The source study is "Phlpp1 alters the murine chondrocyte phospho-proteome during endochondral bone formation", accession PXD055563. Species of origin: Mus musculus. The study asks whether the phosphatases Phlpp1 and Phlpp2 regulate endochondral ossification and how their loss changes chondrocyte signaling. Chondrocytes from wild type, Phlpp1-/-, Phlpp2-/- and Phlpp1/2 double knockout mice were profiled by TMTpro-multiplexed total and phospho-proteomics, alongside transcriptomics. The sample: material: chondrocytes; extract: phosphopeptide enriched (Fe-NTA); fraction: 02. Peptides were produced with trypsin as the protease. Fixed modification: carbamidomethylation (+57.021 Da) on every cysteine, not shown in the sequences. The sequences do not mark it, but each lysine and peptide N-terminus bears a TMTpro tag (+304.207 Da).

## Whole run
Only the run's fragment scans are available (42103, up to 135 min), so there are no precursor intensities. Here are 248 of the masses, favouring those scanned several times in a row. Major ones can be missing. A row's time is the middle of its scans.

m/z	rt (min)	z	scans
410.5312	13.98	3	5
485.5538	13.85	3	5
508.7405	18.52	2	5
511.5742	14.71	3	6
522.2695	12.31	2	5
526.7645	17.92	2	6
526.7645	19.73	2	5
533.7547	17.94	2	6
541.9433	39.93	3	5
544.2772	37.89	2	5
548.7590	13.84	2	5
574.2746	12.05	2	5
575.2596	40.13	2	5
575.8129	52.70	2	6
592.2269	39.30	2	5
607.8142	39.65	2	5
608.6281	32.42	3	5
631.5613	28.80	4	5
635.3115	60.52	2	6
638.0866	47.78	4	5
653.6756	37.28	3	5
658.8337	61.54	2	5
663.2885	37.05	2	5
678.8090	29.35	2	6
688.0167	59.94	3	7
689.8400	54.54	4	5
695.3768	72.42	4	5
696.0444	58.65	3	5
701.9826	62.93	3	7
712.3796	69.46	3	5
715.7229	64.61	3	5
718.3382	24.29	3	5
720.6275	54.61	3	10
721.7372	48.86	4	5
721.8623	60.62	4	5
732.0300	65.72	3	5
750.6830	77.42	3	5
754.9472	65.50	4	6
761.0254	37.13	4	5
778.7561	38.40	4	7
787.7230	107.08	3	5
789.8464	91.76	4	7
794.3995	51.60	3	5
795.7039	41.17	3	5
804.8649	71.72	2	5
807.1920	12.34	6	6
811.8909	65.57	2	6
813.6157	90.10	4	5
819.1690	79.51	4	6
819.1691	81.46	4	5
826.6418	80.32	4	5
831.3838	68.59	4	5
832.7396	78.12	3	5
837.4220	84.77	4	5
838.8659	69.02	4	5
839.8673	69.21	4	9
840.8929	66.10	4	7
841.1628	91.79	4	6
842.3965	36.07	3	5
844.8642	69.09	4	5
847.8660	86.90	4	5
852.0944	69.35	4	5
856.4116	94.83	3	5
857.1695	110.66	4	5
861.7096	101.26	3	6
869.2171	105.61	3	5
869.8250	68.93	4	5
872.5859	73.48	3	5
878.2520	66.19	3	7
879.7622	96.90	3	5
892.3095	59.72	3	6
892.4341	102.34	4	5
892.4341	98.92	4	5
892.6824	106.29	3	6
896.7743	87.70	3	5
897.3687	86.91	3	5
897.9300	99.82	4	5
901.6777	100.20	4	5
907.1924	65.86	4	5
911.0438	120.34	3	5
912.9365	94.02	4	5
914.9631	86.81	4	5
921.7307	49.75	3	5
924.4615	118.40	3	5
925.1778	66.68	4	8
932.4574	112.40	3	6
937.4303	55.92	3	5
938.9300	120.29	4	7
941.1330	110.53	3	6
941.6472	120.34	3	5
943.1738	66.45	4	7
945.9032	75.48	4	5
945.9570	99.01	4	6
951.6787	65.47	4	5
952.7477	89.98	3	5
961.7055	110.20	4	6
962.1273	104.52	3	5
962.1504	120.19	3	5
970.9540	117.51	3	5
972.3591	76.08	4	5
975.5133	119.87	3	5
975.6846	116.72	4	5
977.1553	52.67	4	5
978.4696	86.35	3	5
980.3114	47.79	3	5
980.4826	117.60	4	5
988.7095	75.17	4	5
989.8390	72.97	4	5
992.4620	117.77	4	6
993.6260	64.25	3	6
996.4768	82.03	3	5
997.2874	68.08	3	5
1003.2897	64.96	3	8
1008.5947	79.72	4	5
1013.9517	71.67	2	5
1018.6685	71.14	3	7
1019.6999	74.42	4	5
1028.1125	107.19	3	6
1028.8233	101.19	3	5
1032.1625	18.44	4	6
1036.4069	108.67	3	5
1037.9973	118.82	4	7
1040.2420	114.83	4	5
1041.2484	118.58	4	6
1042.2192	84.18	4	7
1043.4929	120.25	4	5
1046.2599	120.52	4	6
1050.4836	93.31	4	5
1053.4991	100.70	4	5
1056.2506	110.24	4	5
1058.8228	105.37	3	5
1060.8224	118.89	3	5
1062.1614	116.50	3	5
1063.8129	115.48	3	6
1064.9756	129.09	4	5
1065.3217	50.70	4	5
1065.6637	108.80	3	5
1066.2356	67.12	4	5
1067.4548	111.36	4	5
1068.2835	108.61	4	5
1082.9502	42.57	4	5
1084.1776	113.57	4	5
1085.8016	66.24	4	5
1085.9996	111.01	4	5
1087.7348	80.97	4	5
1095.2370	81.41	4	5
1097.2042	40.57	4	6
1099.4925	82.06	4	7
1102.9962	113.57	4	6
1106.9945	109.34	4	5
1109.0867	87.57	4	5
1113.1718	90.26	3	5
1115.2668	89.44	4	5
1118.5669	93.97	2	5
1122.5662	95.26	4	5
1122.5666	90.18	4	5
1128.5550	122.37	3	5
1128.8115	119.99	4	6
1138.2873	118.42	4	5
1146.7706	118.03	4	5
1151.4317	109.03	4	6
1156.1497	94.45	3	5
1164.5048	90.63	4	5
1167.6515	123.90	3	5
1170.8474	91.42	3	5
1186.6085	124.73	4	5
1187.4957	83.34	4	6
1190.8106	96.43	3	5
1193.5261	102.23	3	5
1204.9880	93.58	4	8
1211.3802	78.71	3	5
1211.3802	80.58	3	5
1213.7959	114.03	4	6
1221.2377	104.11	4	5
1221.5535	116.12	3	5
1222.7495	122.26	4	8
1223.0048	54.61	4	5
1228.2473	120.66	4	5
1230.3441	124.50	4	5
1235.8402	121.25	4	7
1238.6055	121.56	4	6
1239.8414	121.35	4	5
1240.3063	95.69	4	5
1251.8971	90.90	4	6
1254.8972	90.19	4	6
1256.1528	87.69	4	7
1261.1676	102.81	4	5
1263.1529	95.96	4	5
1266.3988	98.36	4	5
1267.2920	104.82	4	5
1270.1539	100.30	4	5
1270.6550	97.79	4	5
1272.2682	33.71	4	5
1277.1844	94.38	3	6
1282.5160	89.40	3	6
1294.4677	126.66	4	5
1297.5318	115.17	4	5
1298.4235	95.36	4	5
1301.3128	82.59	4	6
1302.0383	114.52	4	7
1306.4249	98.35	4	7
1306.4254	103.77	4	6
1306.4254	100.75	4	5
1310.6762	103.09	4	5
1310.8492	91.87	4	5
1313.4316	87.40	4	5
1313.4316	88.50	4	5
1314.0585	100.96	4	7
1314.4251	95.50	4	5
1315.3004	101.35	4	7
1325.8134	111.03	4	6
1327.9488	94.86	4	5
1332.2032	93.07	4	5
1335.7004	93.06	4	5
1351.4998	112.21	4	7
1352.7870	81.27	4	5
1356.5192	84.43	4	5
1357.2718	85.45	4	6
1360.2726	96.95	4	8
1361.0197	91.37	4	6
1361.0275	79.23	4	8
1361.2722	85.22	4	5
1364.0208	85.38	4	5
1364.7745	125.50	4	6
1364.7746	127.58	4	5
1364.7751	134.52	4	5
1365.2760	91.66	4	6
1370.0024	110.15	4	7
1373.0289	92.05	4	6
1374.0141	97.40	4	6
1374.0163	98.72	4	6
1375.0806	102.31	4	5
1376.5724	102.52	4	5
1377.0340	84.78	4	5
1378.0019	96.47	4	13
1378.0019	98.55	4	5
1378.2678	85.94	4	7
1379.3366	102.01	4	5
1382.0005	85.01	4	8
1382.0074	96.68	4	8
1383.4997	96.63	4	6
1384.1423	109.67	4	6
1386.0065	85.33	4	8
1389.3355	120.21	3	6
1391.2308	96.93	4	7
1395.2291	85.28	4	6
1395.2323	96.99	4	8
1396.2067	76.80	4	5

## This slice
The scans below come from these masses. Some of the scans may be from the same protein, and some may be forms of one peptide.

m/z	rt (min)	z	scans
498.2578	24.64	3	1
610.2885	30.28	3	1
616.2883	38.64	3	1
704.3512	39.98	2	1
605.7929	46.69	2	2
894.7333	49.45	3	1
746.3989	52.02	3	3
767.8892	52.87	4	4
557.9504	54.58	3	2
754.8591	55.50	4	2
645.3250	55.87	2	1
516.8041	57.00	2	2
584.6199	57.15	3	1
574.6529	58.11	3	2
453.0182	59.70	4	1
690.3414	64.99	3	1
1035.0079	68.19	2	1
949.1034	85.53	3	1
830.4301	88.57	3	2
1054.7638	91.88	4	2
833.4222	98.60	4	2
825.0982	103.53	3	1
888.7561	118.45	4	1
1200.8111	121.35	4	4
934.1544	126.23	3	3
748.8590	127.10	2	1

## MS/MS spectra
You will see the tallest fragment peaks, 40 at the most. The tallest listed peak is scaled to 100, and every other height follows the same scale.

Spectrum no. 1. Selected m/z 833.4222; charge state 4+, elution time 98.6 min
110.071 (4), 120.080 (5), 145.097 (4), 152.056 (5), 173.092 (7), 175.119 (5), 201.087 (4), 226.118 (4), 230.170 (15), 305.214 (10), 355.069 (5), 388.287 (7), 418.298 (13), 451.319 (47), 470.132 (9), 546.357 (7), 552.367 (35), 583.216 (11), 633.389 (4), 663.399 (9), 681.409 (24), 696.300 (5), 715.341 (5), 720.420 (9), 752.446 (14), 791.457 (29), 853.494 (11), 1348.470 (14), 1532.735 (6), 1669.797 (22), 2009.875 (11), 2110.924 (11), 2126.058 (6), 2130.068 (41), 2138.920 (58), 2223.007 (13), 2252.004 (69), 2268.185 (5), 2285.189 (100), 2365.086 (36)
Proposed sequence: IQSSAPQEEEEHPY(ph)ELLLTAETK
ID confidence: very high, 98%
Could also be: none
Protein: Ankyrin repeat and SAM domain-containing protein 1A (Anks1a, P59672)
Ions assigned: 110.071 is immonium H; 145.097 is int. TA-CO; 173.092 is int. TA; 201.087 is int. AE; 226.118 is int. PQ; 305.214 is whole tag; 418.298 is b1; 451.319 is y1; 470.132 is int. PY(ph)E; 546.357 is b2; 552.367 is y2; 583.216 is int. PY(ph)EL; 633.389 is b3; 663.399 is y3-H2O; 681.409 is y3; 696.300 is int. PY(ph)ELL; 720.420 is b4; 752.446 is y4; 791.457 is b5; 853.494 is y5; 1532.735 is b11; 1669.797 is b12; 2009.875 is b14; 2110.924 is a15; 2138.920 is b15; 2252.004 is b16; 2365.086 is b17

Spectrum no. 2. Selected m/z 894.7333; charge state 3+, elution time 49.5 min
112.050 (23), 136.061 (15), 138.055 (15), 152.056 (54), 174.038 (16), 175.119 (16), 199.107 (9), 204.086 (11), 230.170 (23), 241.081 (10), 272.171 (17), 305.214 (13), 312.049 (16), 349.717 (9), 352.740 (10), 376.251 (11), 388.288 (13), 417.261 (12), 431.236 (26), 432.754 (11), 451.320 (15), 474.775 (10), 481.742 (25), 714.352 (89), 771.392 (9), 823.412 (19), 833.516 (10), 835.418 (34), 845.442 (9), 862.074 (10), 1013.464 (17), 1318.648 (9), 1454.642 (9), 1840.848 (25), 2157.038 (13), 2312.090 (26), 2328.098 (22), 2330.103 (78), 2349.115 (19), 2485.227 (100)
Proposed sequence: APRS(ph)PS(ph)PAPENTPSDPADQGAR
ID confidence: high, 90%
Could also be: none
Protein: Zinc finger protein ZFPM1 (Zfpm1, O35615)
Ions assigned: 175.119 is y1; 305.214 is whole tag; 349.717 is b4-H3PO4 2+; 376.251 is b1; 431.236 is y4; 481.742 is b6-H3PO4 2+; 714.352 is y7; 862.074 is parent-H3PO4 3+; 1013.464 is y10; 1454.642 is b10

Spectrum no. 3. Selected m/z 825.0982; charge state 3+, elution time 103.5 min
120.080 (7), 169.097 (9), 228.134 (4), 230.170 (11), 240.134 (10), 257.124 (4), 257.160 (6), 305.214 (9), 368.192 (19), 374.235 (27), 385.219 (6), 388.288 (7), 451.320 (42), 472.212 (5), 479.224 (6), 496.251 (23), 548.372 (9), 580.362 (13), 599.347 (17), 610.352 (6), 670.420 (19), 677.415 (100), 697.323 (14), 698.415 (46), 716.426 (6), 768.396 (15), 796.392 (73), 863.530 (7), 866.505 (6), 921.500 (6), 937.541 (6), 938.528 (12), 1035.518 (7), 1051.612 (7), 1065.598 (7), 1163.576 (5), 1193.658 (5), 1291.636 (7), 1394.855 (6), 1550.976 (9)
Proposed sequence: S(ph)PQVPAAQQMLNFPEK
ID confidence: very high, 99%
Could also be: none
Protein: SWI/SNF complex subunit SMARCC1 (Smarcc1, P97496)
Ions assigned: 120.080 is immonium F; 169.097 is int. PA; 228.134 is int. QV; 240.134 is int. PAA; 257.124 is int. QQ; 305.214 is whole tag; 368.192 is int. PAAQ; 451.320 is y1; 472.212 is b1; 496.251 is int. PAAQQ; 580.362 is y2; 599.347 is b3-H3PO4; 677.415 is y3; 697.323 is b3; 698.415 is b4-H3PO4; 768.396 is a4; 796.392 is b4; 866.505 is b6-H3PO4; 921.500 is y5-NH3; 937.541 is b7-H3PO4; 938.528 is y5; 1035.518 is b7; 1051.612 is y6; 1065.598 is b8-H3PO4; 1163.576 is b8; 1193.658 is b9-H3PO4; 1291.636 is b9

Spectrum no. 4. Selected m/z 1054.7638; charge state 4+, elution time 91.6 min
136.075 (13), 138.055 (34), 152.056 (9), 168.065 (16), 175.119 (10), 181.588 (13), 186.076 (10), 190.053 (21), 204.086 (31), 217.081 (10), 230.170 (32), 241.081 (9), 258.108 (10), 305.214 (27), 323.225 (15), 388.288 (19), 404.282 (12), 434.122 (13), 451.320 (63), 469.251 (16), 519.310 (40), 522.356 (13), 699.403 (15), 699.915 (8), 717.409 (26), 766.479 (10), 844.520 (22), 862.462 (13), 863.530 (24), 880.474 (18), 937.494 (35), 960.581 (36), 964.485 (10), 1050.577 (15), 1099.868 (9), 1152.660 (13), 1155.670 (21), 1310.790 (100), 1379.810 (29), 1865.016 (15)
Proposed sequence: VDPTYGLESSCIAGTGPDEPEKLEGS(ph)EEEK
ID confidence: high, 85%
Could also be: none
Protein: SWI/SNF complex subunit SMARCC1 (Smarcc1, P97496)
Ions assigned: 136.075 is immonium Y; 305.214 is whole tag; 404.282 is b1; 451.320 is y1; 519.310 is b2; 699.403 is b4-H2O; 717.409 is b4; 862.462 is b5-H2O; 880.474 is b5; 937.494 is b6; 964.485 is y6-H3PO4; 1050.577 is b7; 1865.016 is y11-H3PO4

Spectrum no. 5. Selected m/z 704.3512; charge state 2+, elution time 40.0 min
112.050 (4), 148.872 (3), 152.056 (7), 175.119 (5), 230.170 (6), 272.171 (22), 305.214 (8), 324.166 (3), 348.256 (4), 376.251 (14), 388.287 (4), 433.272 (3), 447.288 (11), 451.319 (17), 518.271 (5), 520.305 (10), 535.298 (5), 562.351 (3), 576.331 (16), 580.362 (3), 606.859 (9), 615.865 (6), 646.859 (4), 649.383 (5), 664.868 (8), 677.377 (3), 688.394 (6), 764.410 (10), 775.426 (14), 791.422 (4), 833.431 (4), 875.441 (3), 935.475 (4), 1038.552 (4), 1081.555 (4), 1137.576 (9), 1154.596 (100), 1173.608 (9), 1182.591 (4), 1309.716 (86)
Proposed sequence: AGSPASPPS(ph)PR
ID confidence: very high, 99%
Could also be: none
Protein: U7 snRNA-associated Sm-like protein LSm11 (Lsm11, Q8BUV6)
Ions assigned: 175.119 is y1; 272.171 is y2; 305.214 is whole tag; 348.256 is a1; 376.251 is b1; 433.272 is b2; 520.305 is b3; 535.298 is y5-H3PO4; 688.394 is b5; 775.426 is b6; 1038.552 is b9-H3PO4

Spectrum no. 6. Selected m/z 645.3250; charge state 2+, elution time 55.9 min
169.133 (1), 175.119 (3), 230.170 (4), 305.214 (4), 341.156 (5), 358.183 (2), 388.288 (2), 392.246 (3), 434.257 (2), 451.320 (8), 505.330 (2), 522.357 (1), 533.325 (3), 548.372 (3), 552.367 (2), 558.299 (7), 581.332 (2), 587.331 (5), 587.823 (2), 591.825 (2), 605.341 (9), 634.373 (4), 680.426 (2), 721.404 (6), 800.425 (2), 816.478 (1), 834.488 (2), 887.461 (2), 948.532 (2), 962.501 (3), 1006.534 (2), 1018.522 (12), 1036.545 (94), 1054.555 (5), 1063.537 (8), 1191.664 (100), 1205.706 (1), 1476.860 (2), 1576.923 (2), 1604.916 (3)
Proposed sequence: SLESINS(ph)R
ID confidence: high, 90%
Could also be: none
Protein: Large ribosomal subunit protein eL30 (Rpl30, P62889)
Ions assigned: 175.119 is y1; 305.214 is whole tag; 358.183 is y3-H3PO4; 392.246 is b1; 505.330 is b2; 558.299 is y5-H3PO4; 634.373 is b3; 721.404 is b4; 800.425 is y7-H3PO4; 816.478 is b5-H2O; 834.488 is b5; 948.532 is b6

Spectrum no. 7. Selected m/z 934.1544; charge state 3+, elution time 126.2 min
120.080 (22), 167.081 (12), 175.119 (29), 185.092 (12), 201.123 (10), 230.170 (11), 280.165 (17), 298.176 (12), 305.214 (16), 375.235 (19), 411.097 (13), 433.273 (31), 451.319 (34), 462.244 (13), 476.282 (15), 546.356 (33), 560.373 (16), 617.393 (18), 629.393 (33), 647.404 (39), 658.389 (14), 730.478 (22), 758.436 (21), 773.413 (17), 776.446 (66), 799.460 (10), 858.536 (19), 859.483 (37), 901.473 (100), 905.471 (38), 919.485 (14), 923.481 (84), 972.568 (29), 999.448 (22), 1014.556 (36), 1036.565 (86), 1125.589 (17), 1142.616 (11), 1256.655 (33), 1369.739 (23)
Proposed sequence: QLTEM(ox)LPSILNQLGADS(ph)LTSLR
ID confidence: high, 95%
Could also be: none
Protein: Transcription factor BTF3 (Btf3, Q64152)
Ions assigned: 167.081 is int. PS-H2O; 175.119 is y1; 185.092 is int. PS; 201.123 is int. SI; 280.165 is int. LPS-H2O; 298.176 is int. LPS; 305.214 is whole tag; 375.235 is y3; 433.273 is b1; 476.282 is y4; 546.356 is b2; 629.393 is b3-H2O; 647.404 is b3; 658.389 is y6-H3PO4; 758.436 is b4-H2O; 773.413 is y7-H3PO4; 776.446 is b4; 859.483 is b5-CH4SO; 901.473 is y9-H3PO4; 905.471 is b5-H2O; 923.481 is b5; 972.568 is b6-CH4SO; 999.448 is y9; 1014.556 is y10-H3PO4; 1036.565 is b6; 1142.616 is y11-H3PO4; 1256.655 is y12-H3PO4; 1369.739 is y13-H3PO4

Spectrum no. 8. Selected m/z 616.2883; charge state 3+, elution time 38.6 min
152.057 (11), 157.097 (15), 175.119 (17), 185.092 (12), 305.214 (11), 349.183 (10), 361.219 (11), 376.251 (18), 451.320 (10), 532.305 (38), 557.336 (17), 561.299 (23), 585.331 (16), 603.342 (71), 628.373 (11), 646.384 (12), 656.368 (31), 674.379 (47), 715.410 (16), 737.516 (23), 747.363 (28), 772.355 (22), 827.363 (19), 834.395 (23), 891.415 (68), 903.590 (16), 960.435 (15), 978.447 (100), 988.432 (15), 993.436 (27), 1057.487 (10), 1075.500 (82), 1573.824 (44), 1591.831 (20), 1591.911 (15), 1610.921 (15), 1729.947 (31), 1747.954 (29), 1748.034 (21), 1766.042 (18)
Proposed sequence: ASS(ph)AAPSGSGEAESVR
ID confidence: moderate, 65%
Could also be: AS(ph)SAAPSGSGEAESVR (very low, 35%)
Protein: Pantothenate kinase 2, mitochondrial (Pank2, Q7M753)
Ions assigned (first sequence): 157.097 is int. PS-CO; 175.119 is y1; 185.092 is int. PS; 305.214 is whole tag; 361.219 is y3; 376.251 is b1; 532.305 is b3-H3PO4; 561.299 is y5; 603.342 is b4-H3PO4; 674.379 is b5-H3PO4; 747.363 is y7; 772.355 is b5; 834.395 is y8; 891.415 is y9; 960.435 is y10-H2O; 978.447 is y10; 1057.487 is y11-H2O; 1075.500 is y11

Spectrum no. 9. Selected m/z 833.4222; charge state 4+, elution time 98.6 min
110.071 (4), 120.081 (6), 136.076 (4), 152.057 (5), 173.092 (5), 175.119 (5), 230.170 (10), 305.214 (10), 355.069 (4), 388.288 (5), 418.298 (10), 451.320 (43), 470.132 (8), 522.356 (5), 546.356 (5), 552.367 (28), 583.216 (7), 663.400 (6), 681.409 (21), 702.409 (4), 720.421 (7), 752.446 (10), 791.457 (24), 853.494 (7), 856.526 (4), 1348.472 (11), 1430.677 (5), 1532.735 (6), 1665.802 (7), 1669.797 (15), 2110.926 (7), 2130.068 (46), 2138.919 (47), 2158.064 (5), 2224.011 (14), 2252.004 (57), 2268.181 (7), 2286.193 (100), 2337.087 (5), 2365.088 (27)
Same precursor as scan 1 and at about the same time. The peaks in common include scan 1's b15, b16, b17, y1, y2, y3, y4 and y5.
Proposed sequence: IQSSAPQEEEEHPY(ph)ELLLTAETK
ID confidence: very high, 98%
Could also be: none
Protein: Ankyrin repeat and SAM domain-containing protein 1A (Anks1a, P59672)
Ions assigned: 110.071 is immonium H; 136.076 is immonium Y; 173.092 is int. TA; 305.214 is whole tag; 418.298 is b1; 451.320 is y1; 470.132 is int. PY(ph)E; 546.356 is b2; 552.367 is y2; 583.216 is int. PY(ph)EL; 663.400 is y3-H2O; 681.409 is y3; 702.409 is b4-H2O; 720.421 is b4; 752.446 is y4; 791.457 is b5; 853.494 is y5; 1532.735 is b11; 1669.797 is b12; 2110.926 is a15; 2138.919 is b15; 2224.011 is a16; 2252.004 is b16; 2337.087 is a17; 2365.088 is b17

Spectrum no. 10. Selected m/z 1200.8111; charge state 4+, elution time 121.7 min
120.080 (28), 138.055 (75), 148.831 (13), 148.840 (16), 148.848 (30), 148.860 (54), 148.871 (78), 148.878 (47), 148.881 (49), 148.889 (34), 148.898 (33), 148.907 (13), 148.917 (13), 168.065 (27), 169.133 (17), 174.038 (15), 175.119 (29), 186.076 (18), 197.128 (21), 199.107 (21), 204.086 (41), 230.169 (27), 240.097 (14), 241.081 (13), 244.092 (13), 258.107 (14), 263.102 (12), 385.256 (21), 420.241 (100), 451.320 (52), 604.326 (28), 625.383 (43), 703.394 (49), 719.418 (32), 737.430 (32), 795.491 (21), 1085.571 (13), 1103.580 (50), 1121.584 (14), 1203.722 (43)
Proposed sequence: DPSVLDDT(ph)ASQPGDSDEAFDFFEQQDEVQPPTLGLSSK
ID confidence: very low, 25%
Could also be: DPSVLDDTAS(ph)QPGDSDEAFDFFEQQDEVQPPTLGLSSK (very low, 20%); DPSVLDDTASQPGDS(ph)DEAFDFFEQQDEVQPPTLGLSSK (very low, 15%)
Protein: HCLS1-binding protein 3 (Hs1bp3, Q3TC93), if the peptide is right
Ions assigned (first sequence): 120.080 is immonium F; 420.241 is b1; 451.320 is y1; 604.326 is b3; 625.383 is y3; 703.394 is b4; 795.491 is y5; 1203.722 is y9

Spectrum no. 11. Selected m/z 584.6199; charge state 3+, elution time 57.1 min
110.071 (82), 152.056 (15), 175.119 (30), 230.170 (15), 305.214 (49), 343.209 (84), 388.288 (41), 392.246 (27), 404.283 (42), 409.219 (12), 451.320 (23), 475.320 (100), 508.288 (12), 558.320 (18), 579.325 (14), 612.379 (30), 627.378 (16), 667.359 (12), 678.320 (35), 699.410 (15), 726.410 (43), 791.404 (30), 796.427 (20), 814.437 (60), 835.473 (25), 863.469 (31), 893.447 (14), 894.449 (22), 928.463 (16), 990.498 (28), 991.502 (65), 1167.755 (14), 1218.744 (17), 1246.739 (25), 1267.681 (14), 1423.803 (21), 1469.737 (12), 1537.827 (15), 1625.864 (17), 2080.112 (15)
Proposed sequence: SPS(ph)PAHLYGDPAR
ID confidence: very high, 98%
Could also be: none
Protein: Transcription factor 3 (Tcf7l1, A1A549)
Ions assigned: 110.071 is immonium H; 175.119 is y1; 305.214 is whole tag; 343.209 is y3; 392.246 is b1; 558.320 is b3-H3PO4; 678.320 is y6; 726.410 is b5-H3PO4; 791.404 is y7; 863.469 is b6-H3PO4; 928.463 is y8

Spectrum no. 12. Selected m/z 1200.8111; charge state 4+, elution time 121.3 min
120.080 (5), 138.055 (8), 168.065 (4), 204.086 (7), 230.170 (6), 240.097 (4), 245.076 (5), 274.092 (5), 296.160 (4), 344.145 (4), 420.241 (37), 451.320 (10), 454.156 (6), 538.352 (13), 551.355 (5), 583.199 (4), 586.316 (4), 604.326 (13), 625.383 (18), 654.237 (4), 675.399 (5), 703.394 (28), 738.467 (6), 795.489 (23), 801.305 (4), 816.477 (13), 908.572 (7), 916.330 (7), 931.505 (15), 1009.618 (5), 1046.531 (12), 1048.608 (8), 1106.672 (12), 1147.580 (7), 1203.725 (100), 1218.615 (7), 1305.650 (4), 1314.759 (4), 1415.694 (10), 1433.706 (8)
Proposed sequence: DPSVLDDTASQPGDS(ph)DEAFDFFEQQDEVQPPTLGLSSK
ID confidence: high, 95%
Could also be: none
Protein: HCLS1-binding protein 3 (Hs1bp3, Q3TC93)
Ions assigned: 120.080 is immonium F; 245.076 is int. DE; 296.160 is int. PPT; 344.145 is int. LDD; 420.241 is b1; 451.320 is y1; 538.352 is y2; 586.316 is b3-H2O; 604.326 is b3; 625.383 is y3; 675.399 is a4; 703.394 is b4; 738.467 is y4; 795.489 is y5; 816.477 is b5; 908.572 is y6; 931.505 is b6; 1009.618 is y7; 1046.531 is b7; 1106.672 is y8; 1147.580 is b8; 1203.725 is y9; 1218.615 is b9; 1305.650 is b10; 1314.759 is y10-NH3; 1415.694 is b11-H2O; 1433.706 is b11

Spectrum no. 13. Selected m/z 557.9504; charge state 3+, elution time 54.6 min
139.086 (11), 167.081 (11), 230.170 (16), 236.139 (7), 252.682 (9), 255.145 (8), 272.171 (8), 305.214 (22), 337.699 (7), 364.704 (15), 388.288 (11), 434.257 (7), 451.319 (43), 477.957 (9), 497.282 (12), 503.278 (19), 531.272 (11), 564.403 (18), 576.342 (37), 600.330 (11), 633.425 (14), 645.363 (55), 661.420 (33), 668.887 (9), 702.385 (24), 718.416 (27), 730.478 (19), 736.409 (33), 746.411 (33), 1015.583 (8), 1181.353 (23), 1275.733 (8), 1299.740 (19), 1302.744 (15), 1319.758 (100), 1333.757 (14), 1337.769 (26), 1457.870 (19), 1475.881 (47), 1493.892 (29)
Proposed sequence: RDST(ph)PS(ph)LK
ID confidence: low, 50%
Could also be: RDS(ph)TPS(ph)LK (low, 45%)
Protein: Low density lipoprotein receptor adapter protein 1 (Ldlrap1, Q8C142)
Ions assigned (first sequence): 305.214 is whole tag; 451.319 is y1; 564.403 is y2; 576.342 is b2; 633.425 is y3-H3PO4; 645.363 is b3-H2O; 730.478 is y4-H3PO4; 746.411 is b4-H3PO4

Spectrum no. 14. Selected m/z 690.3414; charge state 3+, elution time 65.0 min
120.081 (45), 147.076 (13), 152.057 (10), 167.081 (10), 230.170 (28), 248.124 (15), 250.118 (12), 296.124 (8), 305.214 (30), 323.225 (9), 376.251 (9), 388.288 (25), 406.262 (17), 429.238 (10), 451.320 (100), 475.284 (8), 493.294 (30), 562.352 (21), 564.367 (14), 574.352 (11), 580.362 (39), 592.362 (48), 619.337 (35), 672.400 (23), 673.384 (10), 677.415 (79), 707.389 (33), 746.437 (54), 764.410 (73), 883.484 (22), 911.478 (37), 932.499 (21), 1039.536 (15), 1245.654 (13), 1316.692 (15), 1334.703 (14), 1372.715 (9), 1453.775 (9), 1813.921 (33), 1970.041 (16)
Proposed sequence: TSVDGFQGES(ph)PEK
ID confidence: very high, 99%
Could also be: none
Protein: Isoform 2 of Chromodomain Y-like protein (Cdyl, Q9WTK2-2) (or a close relative)
Ions assigned: 120.081 is immonium F; 305.214 is whole tag; 406.262 is b1; 451.320 is y1; 475.284 is b2-H2O; 493.294 is b2; 562.352 is y2-H2O; 564.367 is a3; 574.352 is b3-H2O; 580.362 is y2; 592.362 is b3; 677.415 is y3; 707.389 is b4; 746.437 is y4-H3PO4; 764.410 is b5; 883.484 is a6; 911.478 is b6; 932.499 is y6-H3PO4; 1039.536 is b7

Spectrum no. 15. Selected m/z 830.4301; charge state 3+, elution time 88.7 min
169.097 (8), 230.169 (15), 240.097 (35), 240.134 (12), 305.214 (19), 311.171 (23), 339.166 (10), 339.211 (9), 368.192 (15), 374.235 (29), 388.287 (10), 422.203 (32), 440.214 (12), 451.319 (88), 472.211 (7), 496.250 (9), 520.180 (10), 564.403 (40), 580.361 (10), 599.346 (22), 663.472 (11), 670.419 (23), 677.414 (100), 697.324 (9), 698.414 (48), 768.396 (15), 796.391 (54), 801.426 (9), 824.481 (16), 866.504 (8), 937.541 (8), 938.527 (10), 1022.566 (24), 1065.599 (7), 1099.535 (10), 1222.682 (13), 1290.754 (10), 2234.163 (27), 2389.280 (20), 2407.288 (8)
Relative to scan 3, the neutral mass is about 16.00 Da heavier. Shared peaks include that scan's b1, b3, b4, y1, y2, y3 and y5.
Proposed sequence: S(ph)PQVPAAQQM(ox)LNFPEK
ID confidence: very high, 99%
Could also be: none
Protein: SWI/SNF complex subunit SMARCC1 (Smarcc1, P97496)
Ions assigned: 169.097 is int. PA; 240.134 is int. PAA; 305.214 is whole tag; 339.211 is y3 2+; 368.192 is int. PAAQ; 451.319 is y1; 472.211 is b1; 496.250 is int. PAAQQ; 580.361 is y2; 599.346 is b3-H3PO4; 677.414 is y3; 697.324 is b3; 698.414 is b4-H3PO4; 768.396 is a4; 796.391 is b4; 824.481 is y4; 866.504 is b6-H3PO4; 937.541 is b7-H3PO4; 938.527 is y5; 1065.599 is b8-H3PO4

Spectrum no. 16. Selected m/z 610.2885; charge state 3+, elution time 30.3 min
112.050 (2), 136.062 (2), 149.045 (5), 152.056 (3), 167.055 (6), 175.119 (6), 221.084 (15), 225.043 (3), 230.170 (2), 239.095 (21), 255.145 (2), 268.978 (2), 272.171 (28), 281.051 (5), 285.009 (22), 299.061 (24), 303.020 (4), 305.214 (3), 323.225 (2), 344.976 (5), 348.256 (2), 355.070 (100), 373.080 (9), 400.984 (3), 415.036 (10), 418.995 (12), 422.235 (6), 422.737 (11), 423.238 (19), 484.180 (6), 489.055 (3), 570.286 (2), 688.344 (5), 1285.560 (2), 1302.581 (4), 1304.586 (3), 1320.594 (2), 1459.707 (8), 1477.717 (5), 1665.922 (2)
Proposed sequence: SRS(ph)LDQENQDPR
ID confidence: low, 45%
Could also be: S(ph)RSLDQENQDPR (low, 45%)
Protein: Tastin (Troap, B7ZNG4)
Ions assigned (first sequence): 175.119 is y1; 255.145 is y2-NH3; 272.171 is y2; 305.214 is whole tag; 423.238 is b5-H3PO4 2+; 1459.707 is b10-H3PO4

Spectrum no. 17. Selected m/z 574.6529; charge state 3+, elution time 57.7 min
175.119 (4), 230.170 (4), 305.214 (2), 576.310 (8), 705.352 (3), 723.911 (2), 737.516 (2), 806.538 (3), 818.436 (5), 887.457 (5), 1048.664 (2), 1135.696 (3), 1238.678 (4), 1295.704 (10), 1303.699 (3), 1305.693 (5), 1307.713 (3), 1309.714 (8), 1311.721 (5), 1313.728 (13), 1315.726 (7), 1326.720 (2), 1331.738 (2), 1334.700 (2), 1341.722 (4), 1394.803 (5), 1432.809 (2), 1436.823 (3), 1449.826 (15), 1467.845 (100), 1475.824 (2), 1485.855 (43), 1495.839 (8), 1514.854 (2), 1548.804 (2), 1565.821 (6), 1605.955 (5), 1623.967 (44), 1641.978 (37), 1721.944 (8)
Proposed sequence: KS(ph)LESINSR
ID confidence: high, 90%
Could also be: none
Protein: Large ribosomal subunit protein eL30 (Rpl30, P62889)
Ions assigned: 175.119 is y1; 305.214 is whole tag; 576.310 is y5; 705.352 is y6; 737.516 is b1; 806.538 is b2-H3PO4; 818.436 is y7; 887.457 is y8-H3PO4; 1048.664 is b4-H3PO4; 1135.696 is b5-H3PO4; 1721.944 is parent

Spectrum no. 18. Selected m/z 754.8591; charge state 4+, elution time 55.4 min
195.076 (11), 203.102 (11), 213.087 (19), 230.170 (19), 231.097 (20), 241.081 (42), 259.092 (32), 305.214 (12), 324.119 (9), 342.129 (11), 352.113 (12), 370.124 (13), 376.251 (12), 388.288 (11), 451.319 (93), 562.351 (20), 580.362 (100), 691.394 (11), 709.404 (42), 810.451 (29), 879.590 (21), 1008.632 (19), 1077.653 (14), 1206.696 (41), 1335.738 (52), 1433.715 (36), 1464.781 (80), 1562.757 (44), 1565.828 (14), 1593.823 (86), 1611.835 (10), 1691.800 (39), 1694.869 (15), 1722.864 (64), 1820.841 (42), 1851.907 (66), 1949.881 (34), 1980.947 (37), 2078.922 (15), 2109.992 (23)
Proposed sequence: LDSAMETSM(ox)MSVQEN(deam)MLSEEK picked at isotope +1
ID confidence: low, 45%
Could also be: LDSAMETSM(ox)MSVQ(deam)ENMLSEEK picked at isotope +1 (very low, 10%)
Protein: RB1-inducible coiled-coil protein 1 (Rb1cc1, Q9ESK9), if the peptide is right
Ions assigned (first sequence): 305.214 is whole tag; 451.319 is y1; 562.351 is y2-H2O; 580.362 is y2; 691.394 is b4; 709.404 is y3

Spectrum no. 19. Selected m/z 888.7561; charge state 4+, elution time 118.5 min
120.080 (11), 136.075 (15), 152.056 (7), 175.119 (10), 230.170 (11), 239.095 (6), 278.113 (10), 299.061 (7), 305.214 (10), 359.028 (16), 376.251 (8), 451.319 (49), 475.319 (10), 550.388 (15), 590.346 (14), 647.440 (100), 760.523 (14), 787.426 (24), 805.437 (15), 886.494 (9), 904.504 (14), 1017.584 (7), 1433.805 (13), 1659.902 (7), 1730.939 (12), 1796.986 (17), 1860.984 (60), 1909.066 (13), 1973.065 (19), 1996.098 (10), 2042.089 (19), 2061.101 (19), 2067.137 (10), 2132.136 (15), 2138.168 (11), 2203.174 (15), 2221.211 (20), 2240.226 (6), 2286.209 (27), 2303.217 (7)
Proposed sequence: AVDQSVLLM(ox)RPEAELSAATVYNLLPVK
ID confidence: very high, 99%
Could also be: none
Protein: Alpha-2-macroglobulin (A2M, Q7SIH1, Bos taurus), a common contaminant
Ions assigned: 136.075 is immonium Y; 278.113 is int. YN; 305.214 is whole tag; 376.251 is b1; 451.319 is y1; 475.319 is b2; 550.388 is y2; 590.346 is b3; 647.440 is y3; 760.523 is y4; 787.426 is b5-H2O; 805.437 is b5; 886.494 is b6-H2O; 904.504 is b6; 1017.584 is b7; 1433.805 is b10; 1659.902 is b12; 1730.939 is b13; 1909.066 is b15-CH4SO; 1973.065 is b15; 1996.098 is b16-CH4SO; 2042.089 is b16-H2O; 2067.137 is b17-CH4SO; 2138.168 is b18-CH4SO; 2286.209 is b19-NH3; 2303.217 is b19

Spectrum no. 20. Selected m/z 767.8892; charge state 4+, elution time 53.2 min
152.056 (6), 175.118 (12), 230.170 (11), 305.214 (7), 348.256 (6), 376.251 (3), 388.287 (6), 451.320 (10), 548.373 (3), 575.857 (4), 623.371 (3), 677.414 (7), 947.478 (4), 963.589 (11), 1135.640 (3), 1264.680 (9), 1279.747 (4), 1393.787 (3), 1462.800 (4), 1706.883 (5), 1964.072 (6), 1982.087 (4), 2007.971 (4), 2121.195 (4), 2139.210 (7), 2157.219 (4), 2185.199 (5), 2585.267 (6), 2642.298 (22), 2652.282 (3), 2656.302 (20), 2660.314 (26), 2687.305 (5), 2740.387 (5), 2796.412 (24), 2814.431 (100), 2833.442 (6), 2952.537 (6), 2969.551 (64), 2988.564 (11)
Proposed sequence: AENKVENES(ph)DEGDKIQDR
ID confidence: high, 90%
Could also be: none
Protein: SWI/SNF complex subunit SMARCC1 (Smarcc1, P97496)
Ions assigned: 175.118 is y1; 305.214 is whole tag; 348.256 is a1; 376.251 is b1; 575.857 is b5 2+; 963.589 is y5; 1135.640 is y7; 1264.680 is y8; 1279.747 is b6; 1393.787 is b7; 1706.883 is b10-H3PO4; 2007.971 is b13-H3PO4

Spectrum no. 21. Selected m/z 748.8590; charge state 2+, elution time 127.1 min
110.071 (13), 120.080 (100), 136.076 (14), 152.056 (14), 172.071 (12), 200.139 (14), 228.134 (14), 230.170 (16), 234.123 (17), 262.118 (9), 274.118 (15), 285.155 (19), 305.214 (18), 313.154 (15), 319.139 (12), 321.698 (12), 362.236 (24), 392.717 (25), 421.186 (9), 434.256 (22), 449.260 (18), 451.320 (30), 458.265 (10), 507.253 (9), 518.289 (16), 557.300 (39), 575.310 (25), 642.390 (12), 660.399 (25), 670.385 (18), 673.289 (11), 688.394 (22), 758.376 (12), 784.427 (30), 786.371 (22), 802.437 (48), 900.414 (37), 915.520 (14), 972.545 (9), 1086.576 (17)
Proposed sequence: GSS(ph)GLNLGNFF
ID confidence: high, 90%
Could also be: GS(ph)SGLNLGNFF (very low, 10%)
Protein: Peptidyl-glycine alpha-amidating monooxygenase (Pam, P97467)
Ions assigned (first sequence): 120.080 is immonium F; 172.071 is int. GN; 200.139 is int. LN-CO; 228.134 is int. LN; 234.123 is int. NF-CO; 262.118 is int. NF; 285.155 is int. GLN; 305.214 is whole tag; 313.154 is y2; 319.139 is int. GNF; 362.236 is b1; 518.289 is b3-H3PO4; 575.310 is b4-H3PO4; 673.289 is b4; 688.394 is b5-H3PO4; 758.376 is a5; 786.371 is b5; 802.437 is b6-H3PO4; 900.414 is b6; 915.520 is b7-H3PO4; 972.545 is b8-H3PO4; 1086.576 is b9-H3PO4

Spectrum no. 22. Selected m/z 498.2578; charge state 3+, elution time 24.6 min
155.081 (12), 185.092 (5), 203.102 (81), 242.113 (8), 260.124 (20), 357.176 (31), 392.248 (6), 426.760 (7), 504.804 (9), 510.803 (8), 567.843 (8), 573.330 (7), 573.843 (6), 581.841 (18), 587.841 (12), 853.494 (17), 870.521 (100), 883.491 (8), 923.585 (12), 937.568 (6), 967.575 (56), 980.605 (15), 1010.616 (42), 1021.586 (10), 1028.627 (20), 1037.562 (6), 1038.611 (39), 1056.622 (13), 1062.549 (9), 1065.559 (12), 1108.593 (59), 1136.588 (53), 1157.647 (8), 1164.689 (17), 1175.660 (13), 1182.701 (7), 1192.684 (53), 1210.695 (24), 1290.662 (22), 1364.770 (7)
Proposed sequence: RRPS(ph)SPAPGPS
ID confidence: moderate, 70%
Could also be: RRPSS(ph)PAPGPS (very low, 30%)
Protein: Histone H3-like centromeric protein A (Cenpa, O35216)
Ions assigned (first sequence): 155.081 is int. PG; 185.092 is y2-H2O; 203.102 is y2; 242.113 is y3-H2O; 260.124 is y3; 357.176 is y4; 392.248 is b4-H3PO4 2+; 870.521 is b5-H3PO4; 967.575 is b6-H3PO4; 1037.562 is a6; 1038.611 is b7-H3PO4; 1065.559 is b6; 1108.593 is a7; 1136.588 is b7; 1192.684 is b9-H3PO4; 1290.662 is b9

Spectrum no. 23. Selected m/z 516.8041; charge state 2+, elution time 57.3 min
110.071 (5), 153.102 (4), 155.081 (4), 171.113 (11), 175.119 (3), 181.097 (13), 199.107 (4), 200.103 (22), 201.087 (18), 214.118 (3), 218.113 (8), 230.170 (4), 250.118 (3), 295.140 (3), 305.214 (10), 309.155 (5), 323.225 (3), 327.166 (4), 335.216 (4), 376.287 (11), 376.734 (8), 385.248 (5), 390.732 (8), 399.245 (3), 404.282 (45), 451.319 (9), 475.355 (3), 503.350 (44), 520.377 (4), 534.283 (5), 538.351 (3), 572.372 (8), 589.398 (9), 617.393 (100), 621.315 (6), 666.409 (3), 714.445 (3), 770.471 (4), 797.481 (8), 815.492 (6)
Proposed sequence: VVNPTQA
ID confidence: very high, 98%
Could also be: none
Protein: Alpha-1-antiproteinase (SERPINA1, P34955, Bos taurus), a common contaminant
Ions assigned: 171.113 is int. PT-CO; 181.097 is int. PT-H2O; 199.107 is int. PT; 200.103 is y2-H2O; 201.087 is y2-NH3; 214.118 is int. VN; 218.113 is y2; 305.214 is whole tag; 309.155 is int. PTQ-H2O; 327.166 is int. PTQ; 376.287 is a1; 404.282 is b1; 475.355 is a2; 503.350 is b2; 589.398 is a3; 617.393 is b3; 714.445 is b4; 797.481 is b5-H2O; 815.492 is b5

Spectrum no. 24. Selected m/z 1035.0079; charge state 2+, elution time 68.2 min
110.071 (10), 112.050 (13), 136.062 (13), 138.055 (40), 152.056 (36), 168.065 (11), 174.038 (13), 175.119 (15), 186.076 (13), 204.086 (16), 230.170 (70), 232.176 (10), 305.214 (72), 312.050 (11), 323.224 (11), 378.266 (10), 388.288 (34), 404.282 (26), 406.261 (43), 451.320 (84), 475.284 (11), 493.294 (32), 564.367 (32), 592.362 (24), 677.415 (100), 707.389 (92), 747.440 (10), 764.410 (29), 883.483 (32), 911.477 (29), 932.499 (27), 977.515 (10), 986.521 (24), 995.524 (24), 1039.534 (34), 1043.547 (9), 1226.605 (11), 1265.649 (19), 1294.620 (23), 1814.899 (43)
The same neutral mass as scan 14, in a different charge state, but 3 min later. The peaks in common include that scan's b2, b3, b4, b5, b6, b7, y1 and y3.
Proposed sequence: TSVDGFQGES(ph)PEK
ID confidence: very high, 99%
Could also be: none
Protein: Isoform 2 of Chromodomain Y-like protein (Cdyl, Q9WTK2-2) (or a close relative)
Ions assigned: 305.214 is whole tag; 378.266 is a1; 406.261 is b1; 451.320 is y1; 475.284 is b2-H2O; 493.294 is b2; 564.367 is a3; 592.362 is b3; 677.415 is y3; 707.389 is b4; 764.410 is b5; 883.483 is a6; 911.477 is b6; 932.499 is y6-H3PO4; 1039.534 is b7; 1294.620 is b10-H3PO4

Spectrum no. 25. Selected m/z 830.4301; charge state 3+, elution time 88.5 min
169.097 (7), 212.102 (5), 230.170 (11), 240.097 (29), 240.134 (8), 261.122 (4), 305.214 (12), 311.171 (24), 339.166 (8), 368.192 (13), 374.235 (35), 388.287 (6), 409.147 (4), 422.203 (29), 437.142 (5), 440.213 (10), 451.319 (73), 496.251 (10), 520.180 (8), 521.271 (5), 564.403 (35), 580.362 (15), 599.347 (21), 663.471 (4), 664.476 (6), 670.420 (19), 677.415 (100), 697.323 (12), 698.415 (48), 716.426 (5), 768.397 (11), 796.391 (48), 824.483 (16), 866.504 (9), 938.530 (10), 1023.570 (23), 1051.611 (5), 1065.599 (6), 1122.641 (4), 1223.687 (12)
The same precursor as scan 15 and at about the same time. The peaks in common include scan 15's b3, b4, y1, y2, y3, y4 and y5.
Proposed sequence: S(ph)PQVPAAQQM(ox)LNFPEK
ID confidence: very high, 99%
Could also be: none
Protein: SWI/SNF complex subunit SMARCC1 (Smarcc1, P97496)
Ions assigned: 169.097 is int. PA; 240.134 is int. PAA; 305.214 is whole tag; 368.192 is int. PAAQ; 451.319 is y1; 496.251 is int. PAAQQ; 580.362 is y2; 599.347 is b3-H3PO4; 677.415 is y3; 697.323 is b3; 698.415 is b4-H3PO4; 768.397 is a4; 796.391 is b4; 824.483 is y4; 866.504 is b6-H3PO4; 938.530 is y5; 1051.611 is y6; 1065.599 is b8-H3PO4

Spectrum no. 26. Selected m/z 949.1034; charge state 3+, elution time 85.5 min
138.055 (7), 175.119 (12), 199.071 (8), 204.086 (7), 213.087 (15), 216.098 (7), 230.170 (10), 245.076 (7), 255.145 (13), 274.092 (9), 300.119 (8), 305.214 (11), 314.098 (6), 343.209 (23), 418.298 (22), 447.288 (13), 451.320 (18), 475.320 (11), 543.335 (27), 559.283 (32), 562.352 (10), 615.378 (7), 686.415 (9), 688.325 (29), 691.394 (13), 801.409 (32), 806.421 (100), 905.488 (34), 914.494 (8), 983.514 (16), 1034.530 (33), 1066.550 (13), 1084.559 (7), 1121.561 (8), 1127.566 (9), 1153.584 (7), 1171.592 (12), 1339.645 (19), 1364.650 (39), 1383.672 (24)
Proposed sequence: LGSEDVESQDPDSTS(ph)LLESEAPR
ID confidence: high, 95%
Could also be: none
Protein: E3 ubiquitin-protein ligase TRIM47 (Trim47, Q8C0E3)
Ions assigned: 175.119 is y1; 213.087 is int. DP; 216.098 is int. SQ; 245.076 is int. ED; 255.145 is y2-NH3; 300.119 is int. PDS; 305.214 is whole tag; 343.209 is y3; 418.298 is b1; 475.320 is b2; 559.283 is y5; 562.352 is b3; 688.325 is y6; 691.394 is b4; 801.409 is y7; 806.421 is b5; 905.488 is b6; 914.494 is y8; 983.514 is y9-H3PO4; 1034.530 is b7; 1084.559 is y10-H3PO4; 1121.561 is b8; 1171.592 is y11-H3PO4; 1364.650 is b10; 1383.672 is y13-H3PO4

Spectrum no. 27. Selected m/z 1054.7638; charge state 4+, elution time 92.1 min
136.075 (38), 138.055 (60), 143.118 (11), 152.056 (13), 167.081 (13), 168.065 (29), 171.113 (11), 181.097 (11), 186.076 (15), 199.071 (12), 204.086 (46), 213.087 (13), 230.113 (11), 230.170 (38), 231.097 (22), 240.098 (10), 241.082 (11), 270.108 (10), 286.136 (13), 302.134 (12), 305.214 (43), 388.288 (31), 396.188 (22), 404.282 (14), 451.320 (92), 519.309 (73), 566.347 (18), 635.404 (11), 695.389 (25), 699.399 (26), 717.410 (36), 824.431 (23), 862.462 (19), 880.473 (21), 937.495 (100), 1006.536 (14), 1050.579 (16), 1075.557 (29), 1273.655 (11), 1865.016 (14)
Proposed sequence: VDPTYGLESSCIAGTGPDEPEKLEGS(ph)EEEK
ID confidence: very low, 35%
Could also be: VDPTYGLES(ph)SCIAGTGPDEPEKLEGSEEEK (very low, 25%); VDPTYGLESS(ph)CIAGTGPDEPEKLEGSEEEK (very low, 20%); VDPTYGLESSCIAGT(ph)GPDEPEKLEGSEEEK (very low, 10%)
Protein: SWI/SNF complex subunit SMARCC1 (Smarcc1, P97496)
Ions assigned (first sequence): 136.075 is immonium Y; 143.118 is int. GL-CO; 171.113 is int. GL; 213.087 is int. DP; 230.113 is int. AGT; 270.108 is int. GPD; 305.214 is whole tag; 404.282 is b1; 451.320 is y1; 519.309 is b2; 699.399 is b4-H2O; 717.410 is b4; 862.462 is b5-H2O; 880.473 is b5; 937.495 is b6; 1050.579 is b7; 1865.016 is y11-H3PO4

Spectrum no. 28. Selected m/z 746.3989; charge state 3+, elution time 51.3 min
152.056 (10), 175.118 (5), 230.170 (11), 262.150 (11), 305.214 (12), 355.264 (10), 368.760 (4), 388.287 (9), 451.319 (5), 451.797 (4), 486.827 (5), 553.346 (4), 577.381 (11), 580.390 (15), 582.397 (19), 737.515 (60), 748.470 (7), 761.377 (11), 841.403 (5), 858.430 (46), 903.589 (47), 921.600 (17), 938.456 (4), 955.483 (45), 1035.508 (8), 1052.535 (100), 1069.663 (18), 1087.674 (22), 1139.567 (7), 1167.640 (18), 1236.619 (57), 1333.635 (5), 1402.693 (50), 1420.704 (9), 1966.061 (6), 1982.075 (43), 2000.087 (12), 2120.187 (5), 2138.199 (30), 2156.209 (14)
Proposed sequence: KPS(ph)PSPPPPTATESR
ID confidence: high, 95%
Could also be: none
Protein: SWI/SNF complex subunit SMARCC1 (Smarcc1, P97496)
Ions assigned: 175.118 is y1; 262.150 is y2; 305.214 is whole tag; 737.515 is b1; 761.377 is y7; 841.403 is y8-NH3; 858.430 is y8; 903.589 is b3-H3PO4; 938.456 is y9-NH3; 955.483 is y9; 1035.508 is y10-NH3; 1052.535 is y10; 1087.674 is b5-H3PO4; 1139.567 is y11; 1167.640 is b5-H2O; 1236.619 is y12; 1402.693 is y14-H3PO4

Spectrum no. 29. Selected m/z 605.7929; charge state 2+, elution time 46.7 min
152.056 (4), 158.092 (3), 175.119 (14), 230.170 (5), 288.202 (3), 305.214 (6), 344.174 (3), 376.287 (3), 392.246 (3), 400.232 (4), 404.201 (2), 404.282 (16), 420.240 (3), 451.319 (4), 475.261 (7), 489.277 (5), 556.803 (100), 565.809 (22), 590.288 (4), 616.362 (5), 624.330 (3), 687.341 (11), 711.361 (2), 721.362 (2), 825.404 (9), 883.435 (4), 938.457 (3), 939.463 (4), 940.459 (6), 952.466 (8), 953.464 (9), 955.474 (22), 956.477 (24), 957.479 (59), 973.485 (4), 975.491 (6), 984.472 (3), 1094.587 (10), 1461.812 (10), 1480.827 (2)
Proposed sequence: SYS(ph)SNLR
ID confidence: high, 90%
Could also be: none
Protein: Protein mono-ADP-ribosyltransferase PARP8 (Parp8, Q3UD82)
Ions assigned: 158.092 is y1-NH3; 175.119 is y1; 288.202 is y2; 305.214 is whole tag; 392.246 is b1; 489.277 is y4; 556.803 is parent-H3PO4 2+; 624.330 is b3-H3PO4; 711.361 is b4-H3PO4; 721.362 is y6-H3PO4; 825.404 is b5-H3PO4

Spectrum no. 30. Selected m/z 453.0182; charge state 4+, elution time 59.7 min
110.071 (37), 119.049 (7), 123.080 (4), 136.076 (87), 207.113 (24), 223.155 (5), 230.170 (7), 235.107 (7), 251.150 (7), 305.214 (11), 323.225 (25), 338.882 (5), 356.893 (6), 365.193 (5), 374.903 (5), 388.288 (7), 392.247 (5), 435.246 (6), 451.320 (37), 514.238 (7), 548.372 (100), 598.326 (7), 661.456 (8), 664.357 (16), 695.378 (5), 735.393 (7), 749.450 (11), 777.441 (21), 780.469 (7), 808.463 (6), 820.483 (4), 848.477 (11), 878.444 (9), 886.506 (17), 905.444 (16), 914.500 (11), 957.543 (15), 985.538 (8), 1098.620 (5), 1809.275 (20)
Proposed sequence: YASSANLHLPK
ID confidence: high, 90%
Could also be: none
Protein: Alpha-1-antiproteinase (SERPINA1, P34955, Bos taurus), a common contaminant
Ions assigned: 110.071 is immonium H; 136.076 is immonium Y; 223.155 is int. LH-CO; 251.150 is int. LH; 305.214 is whole tag; 365.193 is int. NLH; 451.320 is y1; 548.372 is y2; 661.456 is y3; 695.378 is b4-H2O

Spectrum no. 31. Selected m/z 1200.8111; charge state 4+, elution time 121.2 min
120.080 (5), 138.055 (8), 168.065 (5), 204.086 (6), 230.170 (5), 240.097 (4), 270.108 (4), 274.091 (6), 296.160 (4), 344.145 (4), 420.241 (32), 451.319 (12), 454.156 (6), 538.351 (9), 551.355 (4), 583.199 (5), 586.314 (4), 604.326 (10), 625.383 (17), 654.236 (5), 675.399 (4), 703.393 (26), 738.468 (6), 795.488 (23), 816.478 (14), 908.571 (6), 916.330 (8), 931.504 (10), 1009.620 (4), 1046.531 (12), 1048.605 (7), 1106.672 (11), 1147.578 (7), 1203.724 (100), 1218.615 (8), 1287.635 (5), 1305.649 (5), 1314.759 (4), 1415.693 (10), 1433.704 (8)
Same precursor as scan 12 and at about the same time. Shared peaks include that scan's y2, y3, y4, y5, y6, y7, y8 and y9.
Proposed sequence: DPSVLDDTASQPGDS(ph)DEAFDFFEQQDEVQPPTLGLSSK
ID confidence: very high, 98%
Could also be: none
Protein: HCLS1-binding protein 3 (Hs1bp3, Q3TC93)
Ions assigned: 120.080 is immonium F; 270.108 is int. PGD; 296.160 is int. PPT; 344.145 is int. LDD; 420.241 is b1; 451.319 is y1; 538.351 is y2; 586.314 is b3-H2O; 604.326 is b3; 625.383 is y3; 675.399 is a4; 703.393 is b4; 738.468 is y4; 795.488 is y5; 816.478 is b5; 908.571 is y6; 931.504 is b6; 1009.620 is y7; 1046.531 is b7; 1106.672 is y8; 1147.578 is b8; 1203.724 is y9; 1218.615 is b9; 1287.635 is b10-H2O; 1305.649 is b10; 1314.759 is y10-NH3; 1415.693 is b11-H2O; 1433.704 is b11

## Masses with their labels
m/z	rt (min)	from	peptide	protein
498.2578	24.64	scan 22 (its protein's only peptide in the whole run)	RRPS(ph)SPAPGPS (site uncertain)	Cenpa (rests on one peptide)
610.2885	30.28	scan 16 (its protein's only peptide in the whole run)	SRS(ph)LDQENQDPR (site uncertain)	Troap (rests on one peptide)
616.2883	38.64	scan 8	ASS(ph)AAPSGSGEAESVR (site uncertain)	Pank2
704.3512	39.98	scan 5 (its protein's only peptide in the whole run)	AGSPASPPS(ph)PR	Lsm11 (rests on one peptide)
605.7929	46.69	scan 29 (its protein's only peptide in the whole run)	SYS(ph)SNLR	Parp8 (rests on one peptide)
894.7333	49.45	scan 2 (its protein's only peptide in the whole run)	APRS(ph)PS(ph)PAPENTPSDPADQGAR	Zfpm1 (rests on one peptide)
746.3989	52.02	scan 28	KPS(ph)PSPPPPTATESR	Smarcc1
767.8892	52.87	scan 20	AENKVENES(ph)DEGDKIQDR	Smarcc1
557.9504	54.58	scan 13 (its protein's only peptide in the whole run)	RDST(ph)PS(ph)LK (site uncertain)	Ldlrap1 (rests on one peptide)
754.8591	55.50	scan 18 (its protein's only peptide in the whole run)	LDSAMETSM(ox)MSVQEN(deam)MLSEEK picked at isotope +1 (only a guess)	Rb1cc1, if the peptide is right (rests on one peptide)
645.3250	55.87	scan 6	SLESINS(ph)R	Rpl30
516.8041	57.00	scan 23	VVNPTQA	SERPINA1 of Bos taurus, a contaminant
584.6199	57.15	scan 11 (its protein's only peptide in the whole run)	SPS(ph)PAHLYGDPAR	Tcf7l1 (rests on one peptide)
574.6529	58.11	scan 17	KS(ph)LESINSR	Rpl30
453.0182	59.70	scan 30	YASSANLHLPK	SERPINA1 of Bos taurus, a contaminant
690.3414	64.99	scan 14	TSVDGFQGES(ph)PEK	Cdyl (or a close relative)
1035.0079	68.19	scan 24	TSVDGFQGES(ph)PEK	Cdyl (or a close relative)
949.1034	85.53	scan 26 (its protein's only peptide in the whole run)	LGSEDVESQDPDSTS(ph)LLESEAPR	Trim47 (rests on one peptide)
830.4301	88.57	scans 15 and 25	S(ph)PQVPAAQQM(ox)LNFPEK	Smarcc1
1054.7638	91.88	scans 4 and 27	VDPTYGLESSCIAGTGPDEPEKLEGS(ph)EEEK	Smarcc1
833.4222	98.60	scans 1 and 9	IQSSAPQEEEEHPY(ph)ELLLTAETK	Anks1a
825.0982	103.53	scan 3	S(ph)PQVPAAQQMLNFPEK	Smarcc1
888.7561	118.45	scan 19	AVDQSVLLM(ox)RPEAELSAATVYNLLPVK	A2M of Bos taurus, a contaminant
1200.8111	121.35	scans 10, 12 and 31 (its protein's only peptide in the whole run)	DPSVLDDTASQPGDS(ph)DEAFDFFEQQDEVQPPTLGLSSK	Hs1bp3 (rests on one peptide)
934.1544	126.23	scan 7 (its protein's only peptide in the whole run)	QLTEM(ox)LPSILNQLGADS(ph)LTSLR	Btf3 (rests on one peptide)
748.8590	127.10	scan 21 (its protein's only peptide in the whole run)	GSS(ph)GLNLGNFF (site uncertain)	Pam (rests on one peptide)

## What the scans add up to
- Scans 3, 4, 15, 20, 25, 27 and 28: 4 peptides of SWI/SNF complex subunit SMARCC1 (Smarcc1, P97496). These scans cover residues 325-339, 572-587, 750-779 and 792-809 of its 1104 residues.
- Scans 6 and 17: 2 peptides of Large ribosomal subunit protein eL30 (Rpl30, P62889). These scans cover residues 9-17 of its 115 residues.
- Scans 23 and 30: 2 peptides of Alpha-1-antiproteinase (SERPINA1, P34955, Bos taurus), a common contaminant. These scans cover residues 302-312 and 410-416 of its 416 residues.